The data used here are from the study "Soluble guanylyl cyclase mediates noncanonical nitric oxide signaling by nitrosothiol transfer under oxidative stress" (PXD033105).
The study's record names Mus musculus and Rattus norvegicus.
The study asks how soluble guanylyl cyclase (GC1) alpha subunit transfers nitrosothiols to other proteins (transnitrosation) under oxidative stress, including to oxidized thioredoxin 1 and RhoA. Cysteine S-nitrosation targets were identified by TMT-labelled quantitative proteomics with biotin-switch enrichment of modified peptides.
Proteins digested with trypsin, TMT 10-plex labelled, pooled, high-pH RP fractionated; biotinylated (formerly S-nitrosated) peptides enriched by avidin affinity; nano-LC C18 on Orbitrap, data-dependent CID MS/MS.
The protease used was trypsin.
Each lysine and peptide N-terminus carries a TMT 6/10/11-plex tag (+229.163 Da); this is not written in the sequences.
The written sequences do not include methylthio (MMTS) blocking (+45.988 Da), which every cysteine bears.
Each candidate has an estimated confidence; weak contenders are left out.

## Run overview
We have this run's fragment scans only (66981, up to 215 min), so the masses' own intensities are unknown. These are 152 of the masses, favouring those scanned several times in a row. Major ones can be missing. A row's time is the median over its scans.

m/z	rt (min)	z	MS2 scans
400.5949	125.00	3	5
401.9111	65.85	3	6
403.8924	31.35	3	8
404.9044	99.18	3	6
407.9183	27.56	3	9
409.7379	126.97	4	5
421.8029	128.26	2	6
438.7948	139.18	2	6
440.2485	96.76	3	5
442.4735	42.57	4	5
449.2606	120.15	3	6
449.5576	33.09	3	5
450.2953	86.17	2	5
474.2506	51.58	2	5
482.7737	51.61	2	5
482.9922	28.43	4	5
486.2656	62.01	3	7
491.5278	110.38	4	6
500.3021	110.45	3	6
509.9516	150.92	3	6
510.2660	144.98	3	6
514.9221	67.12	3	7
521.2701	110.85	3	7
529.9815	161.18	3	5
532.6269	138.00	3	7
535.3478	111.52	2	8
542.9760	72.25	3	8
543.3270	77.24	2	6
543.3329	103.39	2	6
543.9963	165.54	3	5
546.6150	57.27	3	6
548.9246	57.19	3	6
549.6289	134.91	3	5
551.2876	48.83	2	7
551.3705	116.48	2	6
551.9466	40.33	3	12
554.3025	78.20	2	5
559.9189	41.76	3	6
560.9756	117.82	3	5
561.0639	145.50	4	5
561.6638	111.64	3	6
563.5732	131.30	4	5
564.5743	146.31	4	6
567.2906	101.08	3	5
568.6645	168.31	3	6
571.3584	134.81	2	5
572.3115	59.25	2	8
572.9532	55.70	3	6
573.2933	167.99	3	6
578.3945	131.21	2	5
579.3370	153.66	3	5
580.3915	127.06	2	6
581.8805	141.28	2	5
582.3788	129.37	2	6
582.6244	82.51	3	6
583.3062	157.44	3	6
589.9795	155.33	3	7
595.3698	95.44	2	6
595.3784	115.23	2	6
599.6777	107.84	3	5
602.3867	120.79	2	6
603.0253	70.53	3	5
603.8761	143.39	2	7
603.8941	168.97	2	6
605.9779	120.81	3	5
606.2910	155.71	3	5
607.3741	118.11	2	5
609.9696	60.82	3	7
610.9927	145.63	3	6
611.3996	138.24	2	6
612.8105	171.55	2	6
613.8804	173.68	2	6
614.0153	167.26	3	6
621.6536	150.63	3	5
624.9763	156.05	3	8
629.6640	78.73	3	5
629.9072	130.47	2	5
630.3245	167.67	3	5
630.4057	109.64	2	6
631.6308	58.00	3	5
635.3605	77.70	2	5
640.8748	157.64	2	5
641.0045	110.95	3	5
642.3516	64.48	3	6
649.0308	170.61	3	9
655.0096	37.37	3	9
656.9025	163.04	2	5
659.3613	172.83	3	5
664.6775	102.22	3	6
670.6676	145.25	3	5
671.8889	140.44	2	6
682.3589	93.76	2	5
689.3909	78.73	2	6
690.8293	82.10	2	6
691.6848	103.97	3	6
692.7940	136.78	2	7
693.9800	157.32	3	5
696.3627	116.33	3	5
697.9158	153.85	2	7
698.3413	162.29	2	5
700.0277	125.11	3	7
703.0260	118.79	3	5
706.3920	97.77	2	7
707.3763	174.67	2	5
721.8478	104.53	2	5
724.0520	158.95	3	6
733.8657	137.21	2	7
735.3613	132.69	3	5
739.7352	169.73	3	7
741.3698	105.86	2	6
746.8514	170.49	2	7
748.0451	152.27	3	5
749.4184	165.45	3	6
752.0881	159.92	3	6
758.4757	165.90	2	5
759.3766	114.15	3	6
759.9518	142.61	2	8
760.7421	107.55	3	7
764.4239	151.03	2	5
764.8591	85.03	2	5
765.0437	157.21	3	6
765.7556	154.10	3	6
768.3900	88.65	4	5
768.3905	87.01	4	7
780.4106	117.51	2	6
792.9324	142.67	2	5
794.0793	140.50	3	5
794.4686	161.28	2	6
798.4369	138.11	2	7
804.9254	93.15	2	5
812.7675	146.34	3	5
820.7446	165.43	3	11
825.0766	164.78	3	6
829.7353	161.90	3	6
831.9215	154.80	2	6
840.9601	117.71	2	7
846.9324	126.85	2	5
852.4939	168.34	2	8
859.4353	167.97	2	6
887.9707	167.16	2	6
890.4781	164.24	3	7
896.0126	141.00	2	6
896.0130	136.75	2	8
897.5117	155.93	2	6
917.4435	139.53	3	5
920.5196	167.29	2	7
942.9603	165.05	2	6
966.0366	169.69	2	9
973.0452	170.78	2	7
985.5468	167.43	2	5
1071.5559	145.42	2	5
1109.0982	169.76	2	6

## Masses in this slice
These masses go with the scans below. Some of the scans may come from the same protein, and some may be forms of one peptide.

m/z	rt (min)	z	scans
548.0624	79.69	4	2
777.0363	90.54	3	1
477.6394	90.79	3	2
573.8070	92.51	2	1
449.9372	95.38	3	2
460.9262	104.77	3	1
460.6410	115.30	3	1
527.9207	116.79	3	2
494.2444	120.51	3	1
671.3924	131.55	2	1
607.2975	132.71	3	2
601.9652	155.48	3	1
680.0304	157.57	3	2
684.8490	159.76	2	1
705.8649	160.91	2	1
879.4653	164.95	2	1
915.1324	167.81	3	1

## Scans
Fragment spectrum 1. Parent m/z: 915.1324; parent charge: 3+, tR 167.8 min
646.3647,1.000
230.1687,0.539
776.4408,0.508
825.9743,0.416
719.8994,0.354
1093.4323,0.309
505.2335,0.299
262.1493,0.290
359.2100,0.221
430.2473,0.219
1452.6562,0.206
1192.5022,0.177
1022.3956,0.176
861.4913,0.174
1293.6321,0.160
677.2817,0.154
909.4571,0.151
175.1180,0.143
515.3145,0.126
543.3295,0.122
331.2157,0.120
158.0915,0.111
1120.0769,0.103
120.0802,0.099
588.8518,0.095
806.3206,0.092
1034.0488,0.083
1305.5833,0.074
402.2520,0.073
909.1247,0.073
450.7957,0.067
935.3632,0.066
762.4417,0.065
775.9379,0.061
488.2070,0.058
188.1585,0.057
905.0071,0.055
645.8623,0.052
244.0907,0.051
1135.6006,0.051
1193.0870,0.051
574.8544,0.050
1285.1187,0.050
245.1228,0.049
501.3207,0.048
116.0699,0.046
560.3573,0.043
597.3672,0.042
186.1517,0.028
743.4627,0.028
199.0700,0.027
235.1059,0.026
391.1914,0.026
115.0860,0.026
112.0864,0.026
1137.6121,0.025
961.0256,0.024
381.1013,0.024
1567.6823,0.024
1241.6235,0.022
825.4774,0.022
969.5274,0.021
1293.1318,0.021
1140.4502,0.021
ID: EALKEFDFLVASEEGDNESR
Confidence: 0.99
What each peak is:
m/z 646.3647: b7 2+
m/z 230.1687: tag ion
m/z 776.4408: b9 2+
m/z 825.9743: b10 2+
m/z 719.8994: b8 2+
m/z 1093.4323: y10
m/z 505.2335: y4
m/z 262.1493: y2
m/z 359.2100: b1
m/z 430.2473: b2
m/z 1452.6562: y13
m/z 1192.5022: y11
m/z 1022.3956: y9
m/z 861.4913: b11 2+
m/z 677.2817: y6
m/z 909.4571: precursor-NH3 3+
m/z 175.1180: y1
m/z 515.3145: b5 2+
m/z 543.3295: b3
m/z 331.2157: a1
m/z 158.0915: y1-NH3
m/z 1120.0769: b16 2+
m/z 120.0802: F immonium
m/z 588.8518: b6 2+
m/z 806.3206: y7
m/z 1034.0488: b14 2+
m/z 1305.5833: y12
m/z 402.2520: a2
m/z 909.1247: precursor-H2O 3+
m/z 450.7957: b4 2+
m/z 935.3632: y8
m/z 488.2070: y4-NH3
m/z 905.0071: b12 2+
m/z 244.0907: int(NE)
m/z 1193.0870: y19 2+
m/z 245.1228: y2-NH3
m/z 391.1914: y3
m/z 112.0864: R-NH3 immonium
m/z 1567.6823: y14
m/z 1241.6235: b18 2+
m/z 969.5274: b13 2+

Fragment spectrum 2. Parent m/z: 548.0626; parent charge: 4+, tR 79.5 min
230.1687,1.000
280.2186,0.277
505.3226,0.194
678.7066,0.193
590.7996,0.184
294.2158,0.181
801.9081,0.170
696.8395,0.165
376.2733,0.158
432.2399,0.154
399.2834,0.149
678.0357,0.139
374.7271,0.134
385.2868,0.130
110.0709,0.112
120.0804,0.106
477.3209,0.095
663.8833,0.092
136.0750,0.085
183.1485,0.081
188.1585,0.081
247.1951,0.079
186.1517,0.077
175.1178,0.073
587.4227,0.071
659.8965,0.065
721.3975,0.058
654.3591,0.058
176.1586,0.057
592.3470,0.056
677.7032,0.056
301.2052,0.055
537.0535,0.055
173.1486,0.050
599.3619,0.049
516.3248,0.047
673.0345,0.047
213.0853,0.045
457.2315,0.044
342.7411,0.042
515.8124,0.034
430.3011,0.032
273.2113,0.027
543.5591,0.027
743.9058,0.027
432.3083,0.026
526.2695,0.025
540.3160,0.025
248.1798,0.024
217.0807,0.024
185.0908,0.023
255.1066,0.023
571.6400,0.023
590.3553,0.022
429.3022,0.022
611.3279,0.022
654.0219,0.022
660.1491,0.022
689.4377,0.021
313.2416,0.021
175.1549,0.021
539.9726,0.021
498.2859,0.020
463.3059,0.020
ID: KPLPDTSEDRDTK
Confidence: 0.99
What each peak is:
m/z 230.1687: tag ion
m/z 505.3226: b5 2+
m/z 590.7996: y8 2+
m/z 294.2158: b1 2+
m/z 801.9081: y12 2+
m/z 696.8395: y10 2+
m/z 376.2733: y1
m/z 432.2399: y5 2+
m/z 399.2834: b3 2+
m/z 374.7271: y4 2+
m/z 477.3209: y2
m/z 663.8833: b8 2+
m/z 587.4227: b1
m/z 721.3975: b9 2+
m/z 592.3470: y3
m/z 599.3619: b7 2+
m/z 342.7411: b2 2+
m/z 543.5591: precursor-H2O 4+
m/z 571.6400: b11 3+
m/z 590.3553: b7-H2O 2+

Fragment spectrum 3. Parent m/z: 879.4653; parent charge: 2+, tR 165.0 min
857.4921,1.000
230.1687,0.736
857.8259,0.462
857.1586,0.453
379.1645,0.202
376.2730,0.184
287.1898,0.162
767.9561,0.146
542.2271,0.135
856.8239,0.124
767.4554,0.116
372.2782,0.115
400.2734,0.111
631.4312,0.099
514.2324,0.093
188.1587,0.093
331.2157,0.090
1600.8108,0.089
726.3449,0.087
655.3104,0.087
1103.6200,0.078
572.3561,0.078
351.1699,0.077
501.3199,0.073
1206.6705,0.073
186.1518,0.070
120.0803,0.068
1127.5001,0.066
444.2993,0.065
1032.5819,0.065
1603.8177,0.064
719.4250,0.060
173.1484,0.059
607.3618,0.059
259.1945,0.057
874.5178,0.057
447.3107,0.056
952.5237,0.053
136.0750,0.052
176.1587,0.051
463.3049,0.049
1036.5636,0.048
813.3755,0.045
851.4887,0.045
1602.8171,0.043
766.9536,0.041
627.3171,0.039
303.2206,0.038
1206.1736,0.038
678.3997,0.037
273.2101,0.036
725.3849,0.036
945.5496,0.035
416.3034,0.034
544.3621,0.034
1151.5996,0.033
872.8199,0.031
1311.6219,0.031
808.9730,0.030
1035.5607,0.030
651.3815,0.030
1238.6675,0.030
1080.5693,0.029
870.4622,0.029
ID: CYIASAGADALAK
Confidence: 0.99
What each peak is:
m/z 857.4921: y7-NH3
m/z 230.1687: tag ion
m/z 379.1645: b1
m/z 376.2730: y1
m/z 542.2271: b2
m/z 631.4312: y4
m/z 514.2324: a2
m/z 726.3449: b4
m/z 655.3104: b3
m/z 1103.6200: y10
m/z 351.1699: a1
m/z 1127.5001: b9
m/z 1032.5819: y9
m/z 874.5178: y7
m/z 447.3107: y2
m/z 136.0750: Y immonium
m/z 813.3755: b5
m/z 627.3171: a3
m/z 945.5496: y8
m/z 1311.6219: b11
m/z 870.4622: precursor-H2O 2+

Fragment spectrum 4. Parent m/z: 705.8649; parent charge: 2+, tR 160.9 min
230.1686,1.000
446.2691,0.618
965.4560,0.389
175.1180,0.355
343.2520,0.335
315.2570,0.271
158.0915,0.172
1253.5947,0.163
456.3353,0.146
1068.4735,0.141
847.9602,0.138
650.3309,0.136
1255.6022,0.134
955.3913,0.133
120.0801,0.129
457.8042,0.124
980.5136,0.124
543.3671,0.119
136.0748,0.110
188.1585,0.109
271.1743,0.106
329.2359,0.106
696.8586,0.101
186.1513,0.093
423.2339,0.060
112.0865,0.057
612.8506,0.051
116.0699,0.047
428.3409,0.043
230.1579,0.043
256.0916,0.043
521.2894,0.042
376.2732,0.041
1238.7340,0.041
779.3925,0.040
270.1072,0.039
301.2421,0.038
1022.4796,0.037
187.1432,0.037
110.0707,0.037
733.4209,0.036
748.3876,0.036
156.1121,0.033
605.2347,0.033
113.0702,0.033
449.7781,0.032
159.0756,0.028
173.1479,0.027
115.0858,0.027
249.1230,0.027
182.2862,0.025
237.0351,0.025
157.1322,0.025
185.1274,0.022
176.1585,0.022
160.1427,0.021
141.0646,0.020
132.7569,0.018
ID: LLSCSADGTLR
Confidence: 0.50
Other candidates: LLSCSADGTIR [0.50]
Mass alone cannot separate the I and L versions.
What each peak is, taking the likeliest candidate:
m/z 230.1686: tag ion
m/z 446.2691: y4
m/z 965.4560: b7
m/z 175.1180: y1
m/z 343.2520: b1
m/z 315.2570: a1
m/z 158.0915: y1-NH3
m/z 456.3353: b2
m/z 1068.4735: y10
m/z 955.3913: y9
m/z 543.3671: b3
m/z 271.1743: y2-NH3
m/z 696.8586: precursor-H2O 2+
m/z 112.0865: R-NH3 immonium
m/z 428.3409: a2
m/z 779.3925: b5
m/z 1022.4796: b8
m/z 159.0756: int(SA)
m/z 237.0351: int(SC)
m/z 141.0646: int(SA-H2O)

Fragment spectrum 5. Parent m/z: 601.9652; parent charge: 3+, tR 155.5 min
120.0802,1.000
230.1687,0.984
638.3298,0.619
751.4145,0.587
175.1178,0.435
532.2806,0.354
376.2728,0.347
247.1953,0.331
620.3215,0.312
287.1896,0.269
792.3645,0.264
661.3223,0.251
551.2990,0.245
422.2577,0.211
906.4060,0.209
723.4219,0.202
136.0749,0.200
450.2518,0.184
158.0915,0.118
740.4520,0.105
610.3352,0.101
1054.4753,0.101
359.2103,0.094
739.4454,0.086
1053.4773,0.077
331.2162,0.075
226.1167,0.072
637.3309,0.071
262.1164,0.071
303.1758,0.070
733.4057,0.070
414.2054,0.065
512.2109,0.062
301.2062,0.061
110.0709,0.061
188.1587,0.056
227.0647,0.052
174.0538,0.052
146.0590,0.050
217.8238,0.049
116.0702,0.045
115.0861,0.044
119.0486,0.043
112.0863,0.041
ID: GYTSIFNMETQQR
Confidence: 0.99
What each peak is:
m/z 120.0802: F immonium
m/z 230.1687: tag ion
m/z 638.3298: b4
m/z 751.4145: b5
m/z 175.1178: y1
m/z 532.2806: y4
m/z 620.3215: b4-H2O
m/z 287.1896: b1
m/z 792.3645: y6
m/z 661.3223: y5
m/z 551.2990: b3
m/z 422.2577: a2
m/z 906.4060: y7
m/z 723.4219: a5
m/z 136.0749: Y immonium
m/z 450.2518: b2
m/z 158.0915: y1-NH3
m/z 610.3352: a4
m/z 1054.4753: y8 iso1
m/z 1053.4773: y8
m/z 262.1164: int(FN)
m/z 303.1758: y2
m/z 733.4057: b5-H2O
m/z 414.2054: y3-NH3
m/z 112.0863: R-NH3 immonium

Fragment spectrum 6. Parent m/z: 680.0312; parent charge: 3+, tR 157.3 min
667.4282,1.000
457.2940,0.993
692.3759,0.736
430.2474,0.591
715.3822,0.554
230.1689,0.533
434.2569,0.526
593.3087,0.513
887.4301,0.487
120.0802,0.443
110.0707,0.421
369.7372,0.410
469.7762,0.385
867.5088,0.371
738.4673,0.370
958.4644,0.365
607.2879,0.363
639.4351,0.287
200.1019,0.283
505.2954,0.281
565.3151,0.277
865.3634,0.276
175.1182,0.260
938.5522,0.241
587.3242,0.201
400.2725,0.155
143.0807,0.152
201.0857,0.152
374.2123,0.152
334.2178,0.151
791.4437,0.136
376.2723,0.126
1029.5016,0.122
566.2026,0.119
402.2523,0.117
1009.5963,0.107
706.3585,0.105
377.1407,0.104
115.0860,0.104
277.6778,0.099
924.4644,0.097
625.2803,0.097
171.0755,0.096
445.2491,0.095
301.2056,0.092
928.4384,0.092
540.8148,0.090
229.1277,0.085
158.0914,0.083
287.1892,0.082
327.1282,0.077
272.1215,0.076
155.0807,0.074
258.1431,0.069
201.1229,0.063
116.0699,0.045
ID: GLGPLAEAAAAGDGAAAAGAAR
Confidence: 0.99
What each peak is:
m/z 667.4282: b5
m/z 457.2940: b3
m/z 715.3822: y9
m/z 230.1689: tag ion
m/z 887.4301: y11
m/z 867.5088: b7
m/z 738.4673: b6
m/z 958.4644: y12
m/z 639.4351: a5
m/z 200.1019: int(AAG)
m/z 175.1182: y1
m/z 938.5522: b8
m/z 587.3242: y7
m/z 400.2725: b2
m/z 374.2123: y4
m/z 1029.5016: y13
m/z 445.2491: y5
m/z 229.1277: y2-NH3
m/z 158.0914: y1-NH3
m/z 287.1892: b1
m/z 272.1215: int(AEA)

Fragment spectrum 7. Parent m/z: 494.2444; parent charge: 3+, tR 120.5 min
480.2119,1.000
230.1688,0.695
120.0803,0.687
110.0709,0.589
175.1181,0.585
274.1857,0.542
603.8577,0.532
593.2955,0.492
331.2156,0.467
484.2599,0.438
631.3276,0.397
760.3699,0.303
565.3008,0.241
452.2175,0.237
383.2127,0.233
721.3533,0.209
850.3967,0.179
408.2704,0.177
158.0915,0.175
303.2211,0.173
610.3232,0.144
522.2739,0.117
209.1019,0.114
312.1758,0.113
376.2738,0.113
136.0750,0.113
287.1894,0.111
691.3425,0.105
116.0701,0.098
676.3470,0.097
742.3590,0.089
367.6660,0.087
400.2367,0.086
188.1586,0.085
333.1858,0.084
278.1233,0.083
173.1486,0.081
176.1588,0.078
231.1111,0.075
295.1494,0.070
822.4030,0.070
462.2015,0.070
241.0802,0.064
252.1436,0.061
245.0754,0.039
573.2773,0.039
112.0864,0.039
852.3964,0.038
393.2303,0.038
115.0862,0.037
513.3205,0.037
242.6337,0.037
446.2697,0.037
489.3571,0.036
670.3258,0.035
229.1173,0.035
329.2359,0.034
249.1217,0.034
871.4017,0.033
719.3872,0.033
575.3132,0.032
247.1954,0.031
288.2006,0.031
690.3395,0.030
ID: TCIQEFTAHR
Confidence: 0.99
What each peak is:
m/z 480.2119: b2
m/z 230.1688: tag ion
m/z 120.0803: F immonium
m/z 110.0709: H immonium
m/z 175.1181: y1
m/z 593.2955: b3
m/z 331.2156: b1
m/z 484.2599: y4
m/z 631.3276: y5
m/z 760.3699: y6
m/z 565.3008: a3
m/z 452.2175: a2
m/z 383.2127: y3
m/z 721.3533: b4
m/z 850.3967: b5
m/z 158.0915: y1-NH3
m/z 303.2211: a1
m/z 209.1019: int(AH)
m/z 312.1758: y2
m/z 742.3590: y6-H2O
m/z 231.1111: int(FT-H2O)
m/z 295.1494: y2-NH3
m/z 822.4030: a5
m/z 462.2015: b2-H2O
m/z 112.0864: R-NH3 immonium
m/z 242.6337: y4 2+
m/z 249.1217: int(FT)
m/z 871.4017: y7-NH3

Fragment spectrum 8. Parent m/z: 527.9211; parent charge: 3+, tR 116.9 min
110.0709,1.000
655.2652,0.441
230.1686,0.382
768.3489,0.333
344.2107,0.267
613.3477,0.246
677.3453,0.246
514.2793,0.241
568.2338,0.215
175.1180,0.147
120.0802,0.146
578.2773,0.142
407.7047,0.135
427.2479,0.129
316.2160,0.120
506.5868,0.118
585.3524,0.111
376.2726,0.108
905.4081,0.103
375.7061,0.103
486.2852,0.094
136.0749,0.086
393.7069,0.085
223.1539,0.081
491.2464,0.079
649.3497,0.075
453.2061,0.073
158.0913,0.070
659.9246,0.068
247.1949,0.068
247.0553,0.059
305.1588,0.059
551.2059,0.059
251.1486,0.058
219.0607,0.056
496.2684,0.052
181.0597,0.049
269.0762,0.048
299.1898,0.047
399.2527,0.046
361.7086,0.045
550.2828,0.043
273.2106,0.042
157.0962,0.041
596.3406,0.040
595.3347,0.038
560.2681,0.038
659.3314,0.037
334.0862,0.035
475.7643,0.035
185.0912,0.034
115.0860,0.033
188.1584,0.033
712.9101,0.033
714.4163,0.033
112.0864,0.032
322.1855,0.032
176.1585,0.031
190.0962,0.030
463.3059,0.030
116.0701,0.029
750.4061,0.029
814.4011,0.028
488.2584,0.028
ID: NM(ox)SVHLSPCFR
Confidence: 0.99
What each peak is:
m/z 110.0709: H immonium
m/z 655.2652: y5
m/z 230.1686: tag ion
m/z 768.3489: y6
m/z 344.2107: b1
m/z 613.3477: b4-CH4SO
m/z 677.3453: b4
m/z 514.2793: b3-CH4SO
m/z 568.2338: y4
m/z 175.1180: y1
m/z 120.0802: F immonium
m/z 578.2773: b3
m/z 407.7047: b5 2+
m/z 427.2479: b2-CH4SO
m/z 316.2160: a1
m/z 506.5868: precursor-CH4SO 3+
m/z 905.4081: y7
m/z 223.1539: int(HL-CO)
m/z 491.2464: b2
m/z 649.3497: a4
m/z 453.2061: y7 2+
m/z 158.0913: y1-NH3
m/z 247.0553: int(PC)
m/z 305.1588: y2-NH3
m/z 551.2059: y4-NH3
m/z 251.1486: int(HL)
m/z 219.0607: int(PC-CO)
m/z 550.2828: a3
m/z 157.0962: int(SP-CO)
m/z 560.2681: b3-H2O
m/z 659.3314: b4-H2O
m/z 334.0862: int(SPC)
m/z 185.0912: int(SP)
m/z 112.0864: R-NH3 immonium
m/z 322.1855: y2
m/z 750.4061: b5-CH4SO
m/z 814.4011: b5

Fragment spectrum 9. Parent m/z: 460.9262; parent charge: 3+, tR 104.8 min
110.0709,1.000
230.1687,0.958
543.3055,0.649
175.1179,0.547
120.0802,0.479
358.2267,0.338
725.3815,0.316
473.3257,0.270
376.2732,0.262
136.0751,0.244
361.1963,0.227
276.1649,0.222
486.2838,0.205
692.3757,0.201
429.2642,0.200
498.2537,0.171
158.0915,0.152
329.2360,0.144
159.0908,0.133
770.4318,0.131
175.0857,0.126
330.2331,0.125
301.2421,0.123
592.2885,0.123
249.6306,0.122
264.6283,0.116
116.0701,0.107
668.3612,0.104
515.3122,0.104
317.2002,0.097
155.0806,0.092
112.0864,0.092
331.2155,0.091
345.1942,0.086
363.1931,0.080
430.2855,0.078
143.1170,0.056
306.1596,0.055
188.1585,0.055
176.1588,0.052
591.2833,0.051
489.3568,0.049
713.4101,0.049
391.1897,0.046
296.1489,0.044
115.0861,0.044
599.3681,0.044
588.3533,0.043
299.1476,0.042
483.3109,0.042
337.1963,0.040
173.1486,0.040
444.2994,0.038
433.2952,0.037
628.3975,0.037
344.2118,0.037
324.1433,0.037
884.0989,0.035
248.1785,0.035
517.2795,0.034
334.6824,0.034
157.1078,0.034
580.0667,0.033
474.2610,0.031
ID: QAGGLGGLHWR
Confidence: 0.99
What each peak is:
m/z 110.0709: H immonium
m/z 230.1687: tag ion
m/z 543.3055: b4
m/z 175.1179: y1
m/z 358.2267: b1
m/z 725.3815: y6
m/z 361.1963: y2
m/z 486.2838: b3
m/z 429.2642: b2
m/z 498.2537: y3
m/z 158.0915: y1-NH3
m/z 159.0908: W immonium
m/z 770.4318: b7
m/z 330.2331: a1
m/z 249.6306: y3 2+
m/z 668.3612: y5
m/z 515.3122: a4
m/z 112.0864: R-NH3 immonium
m/z 363.1931: y6 2+
m/z 713.4101: b6
m/z 296.1489: int(HW-CO)
m/z 324.1433: int(HW)
m/z 334.6824: y5 2+
m/z 157.1078: y1-H2O

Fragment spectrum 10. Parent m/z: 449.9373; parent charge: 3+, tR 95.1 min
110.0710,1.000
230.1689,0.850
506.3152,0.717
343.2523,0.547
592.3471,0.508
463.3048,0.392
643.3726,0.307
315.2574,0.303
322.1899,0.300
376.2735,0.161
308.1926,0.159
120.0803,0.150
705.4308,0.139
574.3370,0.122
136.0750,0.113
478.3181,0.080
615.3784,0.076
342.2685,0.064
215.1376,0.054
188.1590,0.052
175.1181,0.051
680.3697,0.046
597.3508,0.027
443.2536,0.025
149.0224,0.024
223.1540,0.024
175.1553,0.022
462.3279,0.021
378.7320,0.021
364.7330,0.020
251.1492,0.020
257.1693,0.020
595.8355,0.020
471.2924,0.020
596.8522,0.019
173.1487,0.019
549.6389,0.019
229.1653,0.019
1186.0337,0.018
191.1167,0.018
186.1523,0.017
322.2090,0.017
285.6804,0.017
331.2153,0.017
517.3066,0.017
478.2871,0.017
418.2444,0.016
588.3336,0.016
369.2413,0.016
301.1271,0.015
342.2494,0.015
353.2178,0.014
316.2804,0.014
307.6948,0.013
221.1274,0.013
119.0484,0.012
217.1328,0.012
ID: LWNLESK
Confidence: 0.99
What each peak is:
m/z 230.1689: tag ion
m/z 343.2523: b1
m/z 592.3471: y3
m/z 463.3048: y2
m/z 643.3726: b3
m/z 315.2574: a1
m/z 376.2735: y1
m/z 705.4308: y4
m/z 574.3370: y3-H2O
m/z 615.3784: a3
m/z 223.1540: y2-H2O 2+
m/z 353.2178: y4 2+

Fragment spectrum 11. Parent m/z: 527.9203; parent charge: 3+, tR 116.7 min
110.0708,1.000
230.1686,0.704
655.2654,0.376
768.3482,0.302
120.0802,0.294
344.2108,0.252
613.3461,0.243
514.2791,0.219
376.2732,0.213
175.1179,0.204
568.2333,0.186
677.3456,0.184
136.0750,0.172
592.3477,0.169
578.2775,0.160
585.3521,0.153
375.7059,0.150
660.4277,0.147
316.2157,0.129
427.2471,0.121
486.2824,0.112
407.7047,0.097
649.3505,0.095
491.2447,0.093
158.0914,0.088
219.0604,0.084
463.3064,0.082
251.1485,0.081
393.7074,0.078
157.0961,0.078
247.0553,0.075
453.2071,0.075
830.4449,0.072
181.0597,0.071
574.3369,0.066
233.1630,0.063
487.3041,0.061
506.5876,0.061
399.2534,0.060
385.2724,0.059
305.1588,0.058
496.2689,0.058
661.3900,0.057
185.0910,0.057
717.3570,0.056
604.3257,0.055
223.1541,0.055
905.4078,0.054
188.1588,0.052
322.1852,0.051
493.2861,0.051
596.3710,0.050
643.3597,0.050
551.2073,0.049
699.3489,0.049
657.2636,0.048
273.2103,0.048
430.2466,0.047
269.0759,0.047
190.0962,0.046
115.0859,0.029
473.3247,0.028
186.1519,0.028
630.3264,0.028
Same precursor as scan 8 and at about the same time. Recurring here: that scan's b5 2+, y1, y2, y4, y5, y6, y7 and y7 2+.
ID: NM(ox)SVHLSPCFR
Confidence: 0.99
What each peak is:
m/z 110.0708: H immonium
m/z 230.1686: tag ion
m/z 655.2654: y5
m/z 768.3482: y6
m/z 120.0802: F immonium
m/z 344.2108: b1
m/z 613.3461: b4-CH4SO
m/z 514.2791: b3-CH4SO
m/z 175.1179: y1
m/z 568.2333: y4
m/z 677.3456: b4
m/z 578.2775: b3
m/z 316.2157: a1
m/z 427.2471: b2-CH4SO
m/z 407.7047: b5 2+
m/z 649.3505: a4
m/z 491.2447: b2
m/z 158.0914: y1-NH3
m/z 219.0604: int(PC-CO)
m/z 251.1485: int(HL)
m/z 157.0961: int(SP-CO)
m/z 247.0553: int(PC)
m/z 453.2071: y7 2+
m/z 506.5876: precursor-CH4SO 3+
m/z 305.1588: y2-NH3
m/z 185.0910: int(SP)
m/z 223.1541: int(HL-CO)
m/z 905.4078: y7
m/z 322.1852: y2
m/z 551.2073: y4-NH3

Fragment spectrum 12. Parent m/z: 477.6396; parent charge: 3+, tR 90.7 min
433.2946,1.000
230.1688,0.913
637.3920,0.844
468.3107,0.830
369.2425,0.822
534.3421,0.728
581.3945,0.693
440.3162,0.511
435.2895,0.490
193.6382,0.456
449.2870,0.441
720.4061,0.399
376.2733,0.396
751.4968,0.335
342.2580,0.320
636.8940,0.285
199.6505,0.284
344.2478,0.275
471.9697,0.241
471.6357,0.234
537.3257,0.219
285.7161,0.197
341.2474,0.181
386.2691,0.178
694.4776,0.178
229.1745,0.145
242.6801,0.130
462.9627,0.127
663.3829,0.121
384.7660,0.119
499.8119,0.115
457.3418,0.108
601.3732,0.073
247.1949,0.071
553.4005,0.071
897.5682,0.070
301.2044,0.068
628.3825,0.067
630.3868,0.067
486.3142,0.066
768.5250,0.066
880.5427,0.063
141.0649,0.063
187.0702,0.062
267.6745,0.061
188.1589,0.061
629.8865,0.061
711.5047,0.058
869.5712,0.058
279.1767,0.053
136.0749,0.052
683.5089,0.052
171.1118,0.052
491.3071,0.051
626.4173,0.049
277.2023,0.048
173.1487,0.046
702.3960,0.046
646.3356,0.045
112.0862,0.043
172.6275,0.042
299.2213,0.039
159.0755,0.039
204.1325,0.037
ID: RVLLGETGK
Confidence: 0.99
What each peak is:
m/z 433.2946: y2
m/z 230.1688: tag ion
m/z 468.3107: b2-NH3
m/z 534.3421: y3
m/z 581.3945: b3-NH3
m/z 193.6382: b1 2+
m/z 449.2870: b6 2+
m/z 720.4061: y5
m/z 376.2733: y1
m/z 751.4968: b5-NH3
m/z 471.9697: precursor-H2O 3+ iso1
m/z 471.6357: precursor-H2O 3+
m/z 386.2691: b1
m/z 694.4776: b4-NH3
m/z 663.3829: y4
m/z 384.7660: b5 2+
m/z 499.8119: b7 2+
m/z 457.3418: a2
m/z 897.5682: b6
m/z 768.5250: b5
m/z 880.5427: b6-NH3
m/z 141.0649: int(TG-H2O)
m/z 187.0702: int(GE)
m/z 267.6745: y3 2+
m/z 711.5047: b4
m/z 869.5712: a6
m/z 683.5089: a4
m/z 171.1118: int(LG)
m/z 702.3960: y5-H2O
m/z 112.0862: R-NH3 immonium
m/z 159.0755: int(TG)

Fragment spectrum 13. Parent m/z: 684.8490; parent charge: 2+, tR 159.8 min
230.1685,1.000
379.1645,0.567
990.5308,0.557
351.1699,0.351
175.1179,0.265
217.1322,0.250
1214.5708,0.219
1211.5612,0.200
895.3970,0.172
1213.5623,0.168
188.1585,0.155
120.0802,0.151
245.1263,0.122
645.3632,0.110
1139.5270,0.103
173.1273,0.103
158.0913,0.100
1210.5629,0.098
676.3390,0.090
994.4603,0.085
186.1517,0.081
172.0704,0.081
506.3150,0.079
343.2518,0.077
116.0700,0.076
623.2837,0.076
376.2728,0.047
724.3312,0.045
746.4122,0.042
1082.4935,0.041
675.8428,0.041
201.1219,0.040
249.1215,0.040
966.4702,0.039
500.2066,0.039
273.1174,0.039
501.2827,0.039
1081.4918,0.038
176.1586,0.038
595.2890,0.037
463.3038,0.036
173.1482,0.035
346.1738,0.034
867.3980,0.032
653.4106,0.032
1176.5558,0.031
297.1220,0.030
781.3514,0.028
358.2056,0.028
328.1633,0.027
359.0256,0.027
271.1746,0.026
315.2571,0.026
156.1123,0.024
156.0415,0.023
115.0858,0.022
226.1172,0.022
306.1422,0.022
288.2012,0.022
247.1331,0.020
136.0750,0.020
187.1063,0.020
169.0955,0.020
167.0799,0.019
ID: CPFTGNVSIR
Confidence: 0.99
What each peak is:
m/z 230.1685: tag ion
m/z 379.1645: b1
m/z 990.5308: y9
m/z 351.1699: a1
m/z 175.1179: y1
m/z 217.1322: int(PF-CO)
m/z 895.3970: b6
m/z 120.0802: F immonium
m/z 245.1263: int(PF)
m/z 645.3632: y6
m/z 173.1273: int(SI-CO)
m/z 158.0913: y1-NH3
m/z 676.3390: precursor-NH3 2+
m/z 994.4603: b7
m/z 172.0704: int(GN)
m/z 623.2837: b3
m/z 724.3312: b4
m/z 746.4122: y7
m/z 1082.4935: b8 iso1
m/z 675.8428: precursor-H2O 2+
m/z 201.1219: int(SI)
m/z 249.1215: int(FT)
m/z 966.4702: a7
m/z 273.1174: int(TGN)
m/z 1081.4918: b8
m/z 595.2890: a3
m/z 346.1738: int(PFT)
m/z 867.3980: a6
m/z 1176.5558: b9-H2O
m/z 781.3514: b5
m/z 358.2056: y3-NH3
m/z 328.1633: int(PFT-H2O)
m/z 271.1746: y2-NH3
m/z 306.1422: int(FTG)
m/z 288.2012: y2
m/z 187.1063: int(VS)
m/z 169.0955: int(VS-H2O)

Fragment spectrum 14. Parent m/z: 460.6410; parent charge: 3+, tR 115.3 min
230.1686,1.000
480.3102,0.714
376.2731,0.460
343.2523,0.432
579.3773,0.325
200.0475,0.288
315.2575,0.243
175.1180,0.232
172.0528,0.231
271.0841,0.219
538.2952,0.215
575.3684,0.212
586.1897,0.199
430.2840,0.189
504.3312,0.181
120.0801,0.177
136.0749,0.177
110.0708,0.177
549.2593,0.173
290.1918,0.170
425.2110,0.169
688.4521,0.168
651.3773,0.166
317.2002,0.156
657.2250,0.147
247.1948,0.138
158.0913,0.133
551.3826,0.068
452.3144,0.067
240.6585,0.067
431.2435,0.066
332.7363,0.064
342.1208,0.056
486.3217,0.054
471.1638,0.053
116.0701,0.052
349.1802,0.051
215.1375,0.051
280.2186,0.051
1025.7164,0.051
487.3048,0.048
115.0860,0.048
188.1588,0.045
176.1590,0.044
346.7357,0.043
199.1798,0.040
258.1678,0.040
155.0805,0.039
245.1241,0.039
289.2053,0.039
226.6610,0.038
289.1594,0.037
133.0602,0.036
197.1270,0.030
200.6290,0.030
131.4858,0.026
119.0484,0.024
ID: IHVILAQK
Confidence: 0.99
What each peak is:
m/z 230.1686: tag ion
m/z 480.3102: b2
m/z 376.2731: y1
m/z 343.2523: b1
m/z 579.3773: b3
m/z 315.2575: a1
m/z 575.3684: y3
m/z 504.3312: y2
m/z 110.0708: H immonium
m/z 290.1918: b3 2+
m/z 688.4521: y4
m/z 551.3826: a3
m/z 452.3144: a2
m/z 240.6585: b2 2+
m/z 486.3217: y2-H2O
m/z 487.3048: y2-NH3
m/z 346.7357: b4 2+

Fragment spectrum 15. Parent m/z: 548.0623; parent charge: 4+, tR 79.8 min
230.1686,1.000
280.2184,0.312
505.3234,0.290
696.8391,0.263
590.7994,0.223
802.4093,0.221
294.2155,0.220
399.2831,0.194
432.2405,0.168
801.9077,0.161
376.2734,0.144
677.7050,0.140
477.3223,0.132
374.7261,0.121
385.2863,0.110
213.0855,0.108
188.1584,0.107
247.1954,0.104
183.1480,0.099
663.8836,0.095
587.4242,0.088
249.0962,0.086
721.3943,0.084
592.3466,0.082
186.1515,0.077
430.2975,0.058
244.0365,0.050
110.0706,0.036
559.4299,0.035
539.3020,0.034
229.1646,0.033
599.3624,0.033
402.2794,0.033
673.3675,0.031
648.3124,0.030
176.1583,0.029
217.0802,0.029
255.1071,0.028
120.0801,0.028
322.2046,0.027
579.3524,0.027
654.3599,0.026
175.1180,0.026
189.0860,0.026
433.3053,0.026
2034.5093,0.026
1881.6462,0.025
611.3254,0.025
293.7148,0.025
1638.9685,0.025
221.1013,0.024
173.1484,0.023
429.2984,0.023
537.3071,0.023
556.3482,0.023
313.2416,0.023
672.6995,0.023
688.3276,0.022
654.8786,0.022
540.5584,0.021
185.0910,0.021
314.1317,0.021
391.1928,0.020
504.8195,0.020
Same precursor as scan 2 and at about the same time. Recurring here: that scan's y1, y2, y3, y4 2+, y5 2+, y8 2+, y10 2+ and y12 2+.
ID: KPLPDTSEDRDTK
Confidence: 0.99
What each peak is:
m/z 230.1686: tag ion
m/z 505.3234: b5 2+
m/z 696.8391: y10 2+
m/z 590.7994: y8 2+
m/z 802.4093: y12 2+ iso1
m/z 294.2155: b1 2+
m/z 399.2831: b3 2+
m/z 432.2405: y5 2+
m/z 801.9077: y12 2+
m/z 376.2734: y1
m/z 477.3223: y2
m/z 374.7261: y4 2+
m/z 213.0855: int(PD)
m/z 663.8836: b8 2+
m/z 587.4242: b1
m/z 721.3943: b9 2+
m/z 592.3466: y3
m/z 559.4299: a1
m/z 599.3624: b7 2+
m/z 648.3124: y9 2+
m/z 217.0802: int(DT)
m/z 189.0860: int(TS)
m/z 688.3276: y10-NH3 2+
m/z 654.8786: b8-H2O 2+
m/z 185.0910: int(PD-CO)
m/z 314.1317: int(PDT)

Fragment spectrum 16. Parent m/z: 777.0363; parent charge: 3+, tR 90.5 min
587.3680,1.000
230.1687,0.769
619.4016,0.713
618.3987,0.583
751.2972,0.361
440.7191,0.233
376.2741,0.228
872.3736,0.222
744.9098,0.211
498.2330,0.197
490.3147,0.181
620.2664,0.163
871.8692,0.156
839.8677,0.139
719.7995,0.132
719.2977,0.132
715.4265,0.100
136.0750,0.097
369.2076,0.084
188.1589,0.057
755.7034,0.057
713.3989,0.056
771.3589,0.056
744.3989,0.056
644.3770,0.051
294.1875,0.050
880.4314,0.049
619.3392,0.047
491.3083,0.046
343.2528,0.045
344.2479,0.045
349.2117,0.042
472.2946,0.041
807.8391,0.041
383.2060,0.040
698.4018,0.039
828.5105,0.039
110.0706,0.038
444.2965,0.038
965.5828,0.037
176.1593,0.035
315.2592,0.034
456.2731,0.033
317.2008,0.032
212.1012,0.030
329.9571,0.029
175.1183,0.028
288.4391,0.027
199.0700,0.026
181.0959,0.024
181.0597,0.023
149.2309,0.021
ID: RSYEDDEDM(ox)DLQPNK
Confidence: 0.98
What each peak is:
m/z 587.3680: y3
m/z 230.1687: tag ion
m/z 751.2972: b10 2+
m/z 440.7191: b5 2+
m/z 376.2741: y1
m/z 872.3736: b12 2+ iso1
m/z 498.2330: b6 2+
m/z 490.3147: y2
m/z 620.2664: b8 2+
m/z 871.8692: b12 2+
m/z 715.4265: y4
m/z 136.0750: Y immonium
m/z 755.7034: precursor-CH4SO 3+
m/z 771.3589: precursor-NH3 3+
m/z 294.1875: y3 2+
m/z 880.4314: b5
m/z 619.3392: b3-NH3
m/z 807.8391: b11 2+
m/z 383.2060: b4 2+
m/z 698.4018: y4-NH3
m/z 828.5105: y5
m/z 456.2731: b2-NH3
m/z 212.1012: int(PN)

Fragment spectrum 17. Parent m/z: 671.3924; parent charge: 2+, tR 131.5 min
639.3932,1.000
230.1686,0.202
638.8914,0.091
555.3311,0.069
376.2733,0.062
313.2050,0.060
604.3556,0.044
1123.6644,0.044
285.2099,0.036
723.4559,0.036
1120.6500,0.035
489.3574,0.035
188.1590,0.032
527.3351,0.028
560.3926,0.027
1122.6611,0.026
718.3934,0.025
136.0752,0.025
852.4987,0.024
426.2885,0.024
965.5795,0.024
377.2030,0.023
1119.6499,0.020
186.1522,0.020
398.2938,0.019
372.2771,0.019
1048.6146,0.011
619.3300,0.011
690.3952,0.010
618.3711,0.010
ID: M(ox)LEYALK
Confidence: 0.90
What each peak is:
m/z 639.3932: precursor-CH4SO 2+
m/z 230.1686: tag ion
m/z 555.3311: b3-CH4SO
m/z 376.2733: y1
m/z 723.4559: y4
m/z 489.3574: y2
m/z 560.3926: y3
m/z 718.3934: b4-CH4SO
m/z 136.0752: Y immonium
m/z 852.4987: y5
m/z 426.2885: b2-CH4SO
m/z 965.5795: y6
m/z 377.2030: b1
m/z 619.3300: b3

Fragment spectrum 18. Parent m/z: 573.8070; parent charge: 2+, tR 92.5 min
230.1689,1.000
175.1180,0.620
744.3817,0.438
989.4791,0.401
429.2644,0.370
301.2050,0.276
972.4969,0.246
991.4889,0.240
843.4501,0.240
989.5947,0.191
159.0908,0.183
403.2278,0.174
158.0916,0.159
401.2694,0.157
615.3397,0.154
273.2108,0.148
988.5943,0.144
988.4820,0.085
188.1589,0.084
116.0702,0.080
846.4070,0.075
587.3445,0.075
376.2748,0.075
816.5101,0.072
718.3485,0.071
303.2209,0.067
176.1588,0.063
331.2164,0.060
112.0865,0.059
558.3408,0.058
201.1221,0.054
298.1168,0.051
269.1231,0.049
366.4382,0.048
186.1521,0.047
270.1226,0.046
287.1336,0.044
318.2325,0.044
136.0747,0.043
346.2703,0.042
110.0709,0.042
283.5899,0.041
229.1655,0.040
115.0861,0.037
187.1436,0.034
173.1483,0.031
ID: AQWEVER
Confidence: 0.99
What each peak is:
m/z 230.1689: tag ion
m/z 175.1180: y1
m/z 744.3817: b4
m/z 429.2644: b2
m/z 301.2050: b1
m/z 972.4969: b6
m/z 843.4501: b5
m/z 159.0908: W immonium
m/z 403.2278: y3
m/z 158.0916: y1-NH3
m/z 401.2694: a2
m/z 615.3397: b3
m/z 273.2108: a1
m/z 846.4070: y6
m/z 587.3445: a3
m/z 718.3485: y5
m/z 112.0865: R-NH3 immonium
m/z 287.1336: y2-NH3

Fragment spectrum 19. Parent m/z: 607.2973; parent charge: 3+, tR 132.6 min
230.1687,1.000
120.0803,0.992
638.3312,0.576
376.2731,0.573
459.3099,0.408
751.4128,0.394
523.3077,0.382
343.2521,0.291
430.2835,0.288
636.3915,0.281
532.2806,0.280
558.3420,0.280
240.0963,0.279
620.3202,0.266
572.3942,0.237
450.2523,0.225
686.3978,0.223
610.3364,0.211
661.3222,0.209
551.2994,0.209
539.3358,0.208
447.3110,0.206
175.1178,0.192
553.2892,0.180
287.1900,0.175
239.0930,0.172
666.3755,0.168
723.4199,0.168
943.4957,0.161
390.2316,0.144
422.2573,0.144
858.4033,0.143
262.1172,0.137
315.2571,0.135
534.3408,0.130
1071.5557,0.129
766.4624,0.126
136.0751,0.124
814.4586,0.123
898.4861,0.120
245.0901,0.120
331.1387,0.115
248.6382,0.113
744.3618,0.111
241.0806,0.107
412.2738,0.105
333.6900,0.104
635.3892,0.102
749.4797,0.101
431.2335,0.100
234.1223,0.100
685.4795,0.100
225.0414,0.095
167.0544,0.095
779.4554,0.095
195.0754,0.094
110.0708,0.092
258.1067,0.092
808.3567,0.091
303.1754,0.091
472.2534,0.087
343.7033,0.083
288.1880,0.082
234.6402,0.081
Relative to scan 5, this peptide measures about 16.00 Da heavier. Shared peaks include scan 5's b2, b3, b4, b5, y1, y2, y4 and y5. Shifted by that mass: scan 5's y6 to 808.3567.
ID: GYTSIFNM(ox)ETQQR
Confidence: 0.99
What each peak is:
m/z 230.1687: tag ion
m/z 120.0803: F immonium
m/z 638.3312: b4
m/z 751.4128: b5
m/z 523.3077: a3
m/z 532.2806: y4
m/z 620.3202: b4-H2O
m/z 450.2523: b2
m/z 610.3364: a4
m/z 661.3222: y5
m/z 551.2994: b3
m/z 175.1178: y1
m/z 287.1900: b1
m/z 723.4199: a5
m/z 422.2573: a2
m/z 858.4033: y7-CH4SO
m/z 136.0751: Y immonium
m/z 898.4861: b6
m/z 744.3618: y6-CH4SO
m/z 431.2335: y3
m/z 808.3567: y6
m/z 303.1754: y2

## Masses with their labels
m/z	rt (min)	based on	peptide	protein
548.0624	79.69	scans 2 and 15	KPLPDTSEDRDTK	Strn
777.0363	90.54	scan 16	RSYEDDEDM(ox)DLQPNK	Mcmbp
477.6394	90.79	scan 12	RVLLGETGK	Rps11
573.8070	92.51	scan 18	AQWEVER	Strn
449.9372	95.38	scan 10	LWNLESK	Strn
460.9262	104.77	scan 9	QAGGLGGLHWR	Mcmbp
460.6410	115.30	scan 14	IHVILAQK	Mcmbp
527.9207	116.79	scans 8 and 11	NM(ox)SVHLSPCFR	Rps11
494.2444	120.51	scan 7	TCIQEFTAHR	Strn
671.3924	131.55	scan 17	M(ox)LEYALK	Strn (or a close relative)
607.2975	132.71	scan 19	GYTSIFNM(ox)ETQQR	Strn
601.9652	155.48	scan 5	GYTSIFNMETQQR	Strn
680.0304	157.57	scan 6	GLGPLAEAAAAGDGAAAAGAAR	Strn
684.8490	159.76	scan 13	CPFTGNVSIR	Rps11
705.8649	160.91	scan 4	LLSCSADGTLR (I or L uncertain)	Strn (or a close relative)
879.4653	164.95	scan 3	CYIASAGADALAK	Strn
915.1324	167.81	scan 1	EALKEFDFLVASEEGDNESR	Strn

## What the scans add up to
- Scans 1, 2, 3, 4, 5, 6, 7, 10, 15, 17, 18 and 19: 10 peptides of Striatin (Strn, P70483, Rattus norvegicus). These scans cover residues 23-44, 68-74, 104-110, 270-302, 584-594, 637-649, 732-748 and 765-777 of its 780 residues. 2 of the peptides could also come from a close relative.
- Scans 8, 11, 12 and 13: 3 peptides of Small ribosomal subunit protein uS17 (Rps11, P62282, Rattus norvegicus). These scans cover residues 22-30, 60-69 and 108-118 of its 158 residues.
- Scans 9, 14 and 16: 3 peptides of Mini-chromosome maintenance complex-binding protein (Mcmbp, B1H268, Rattus norvegicus). These scans cover residues 166-180, 190-200 and 307-314 of its 642 residues.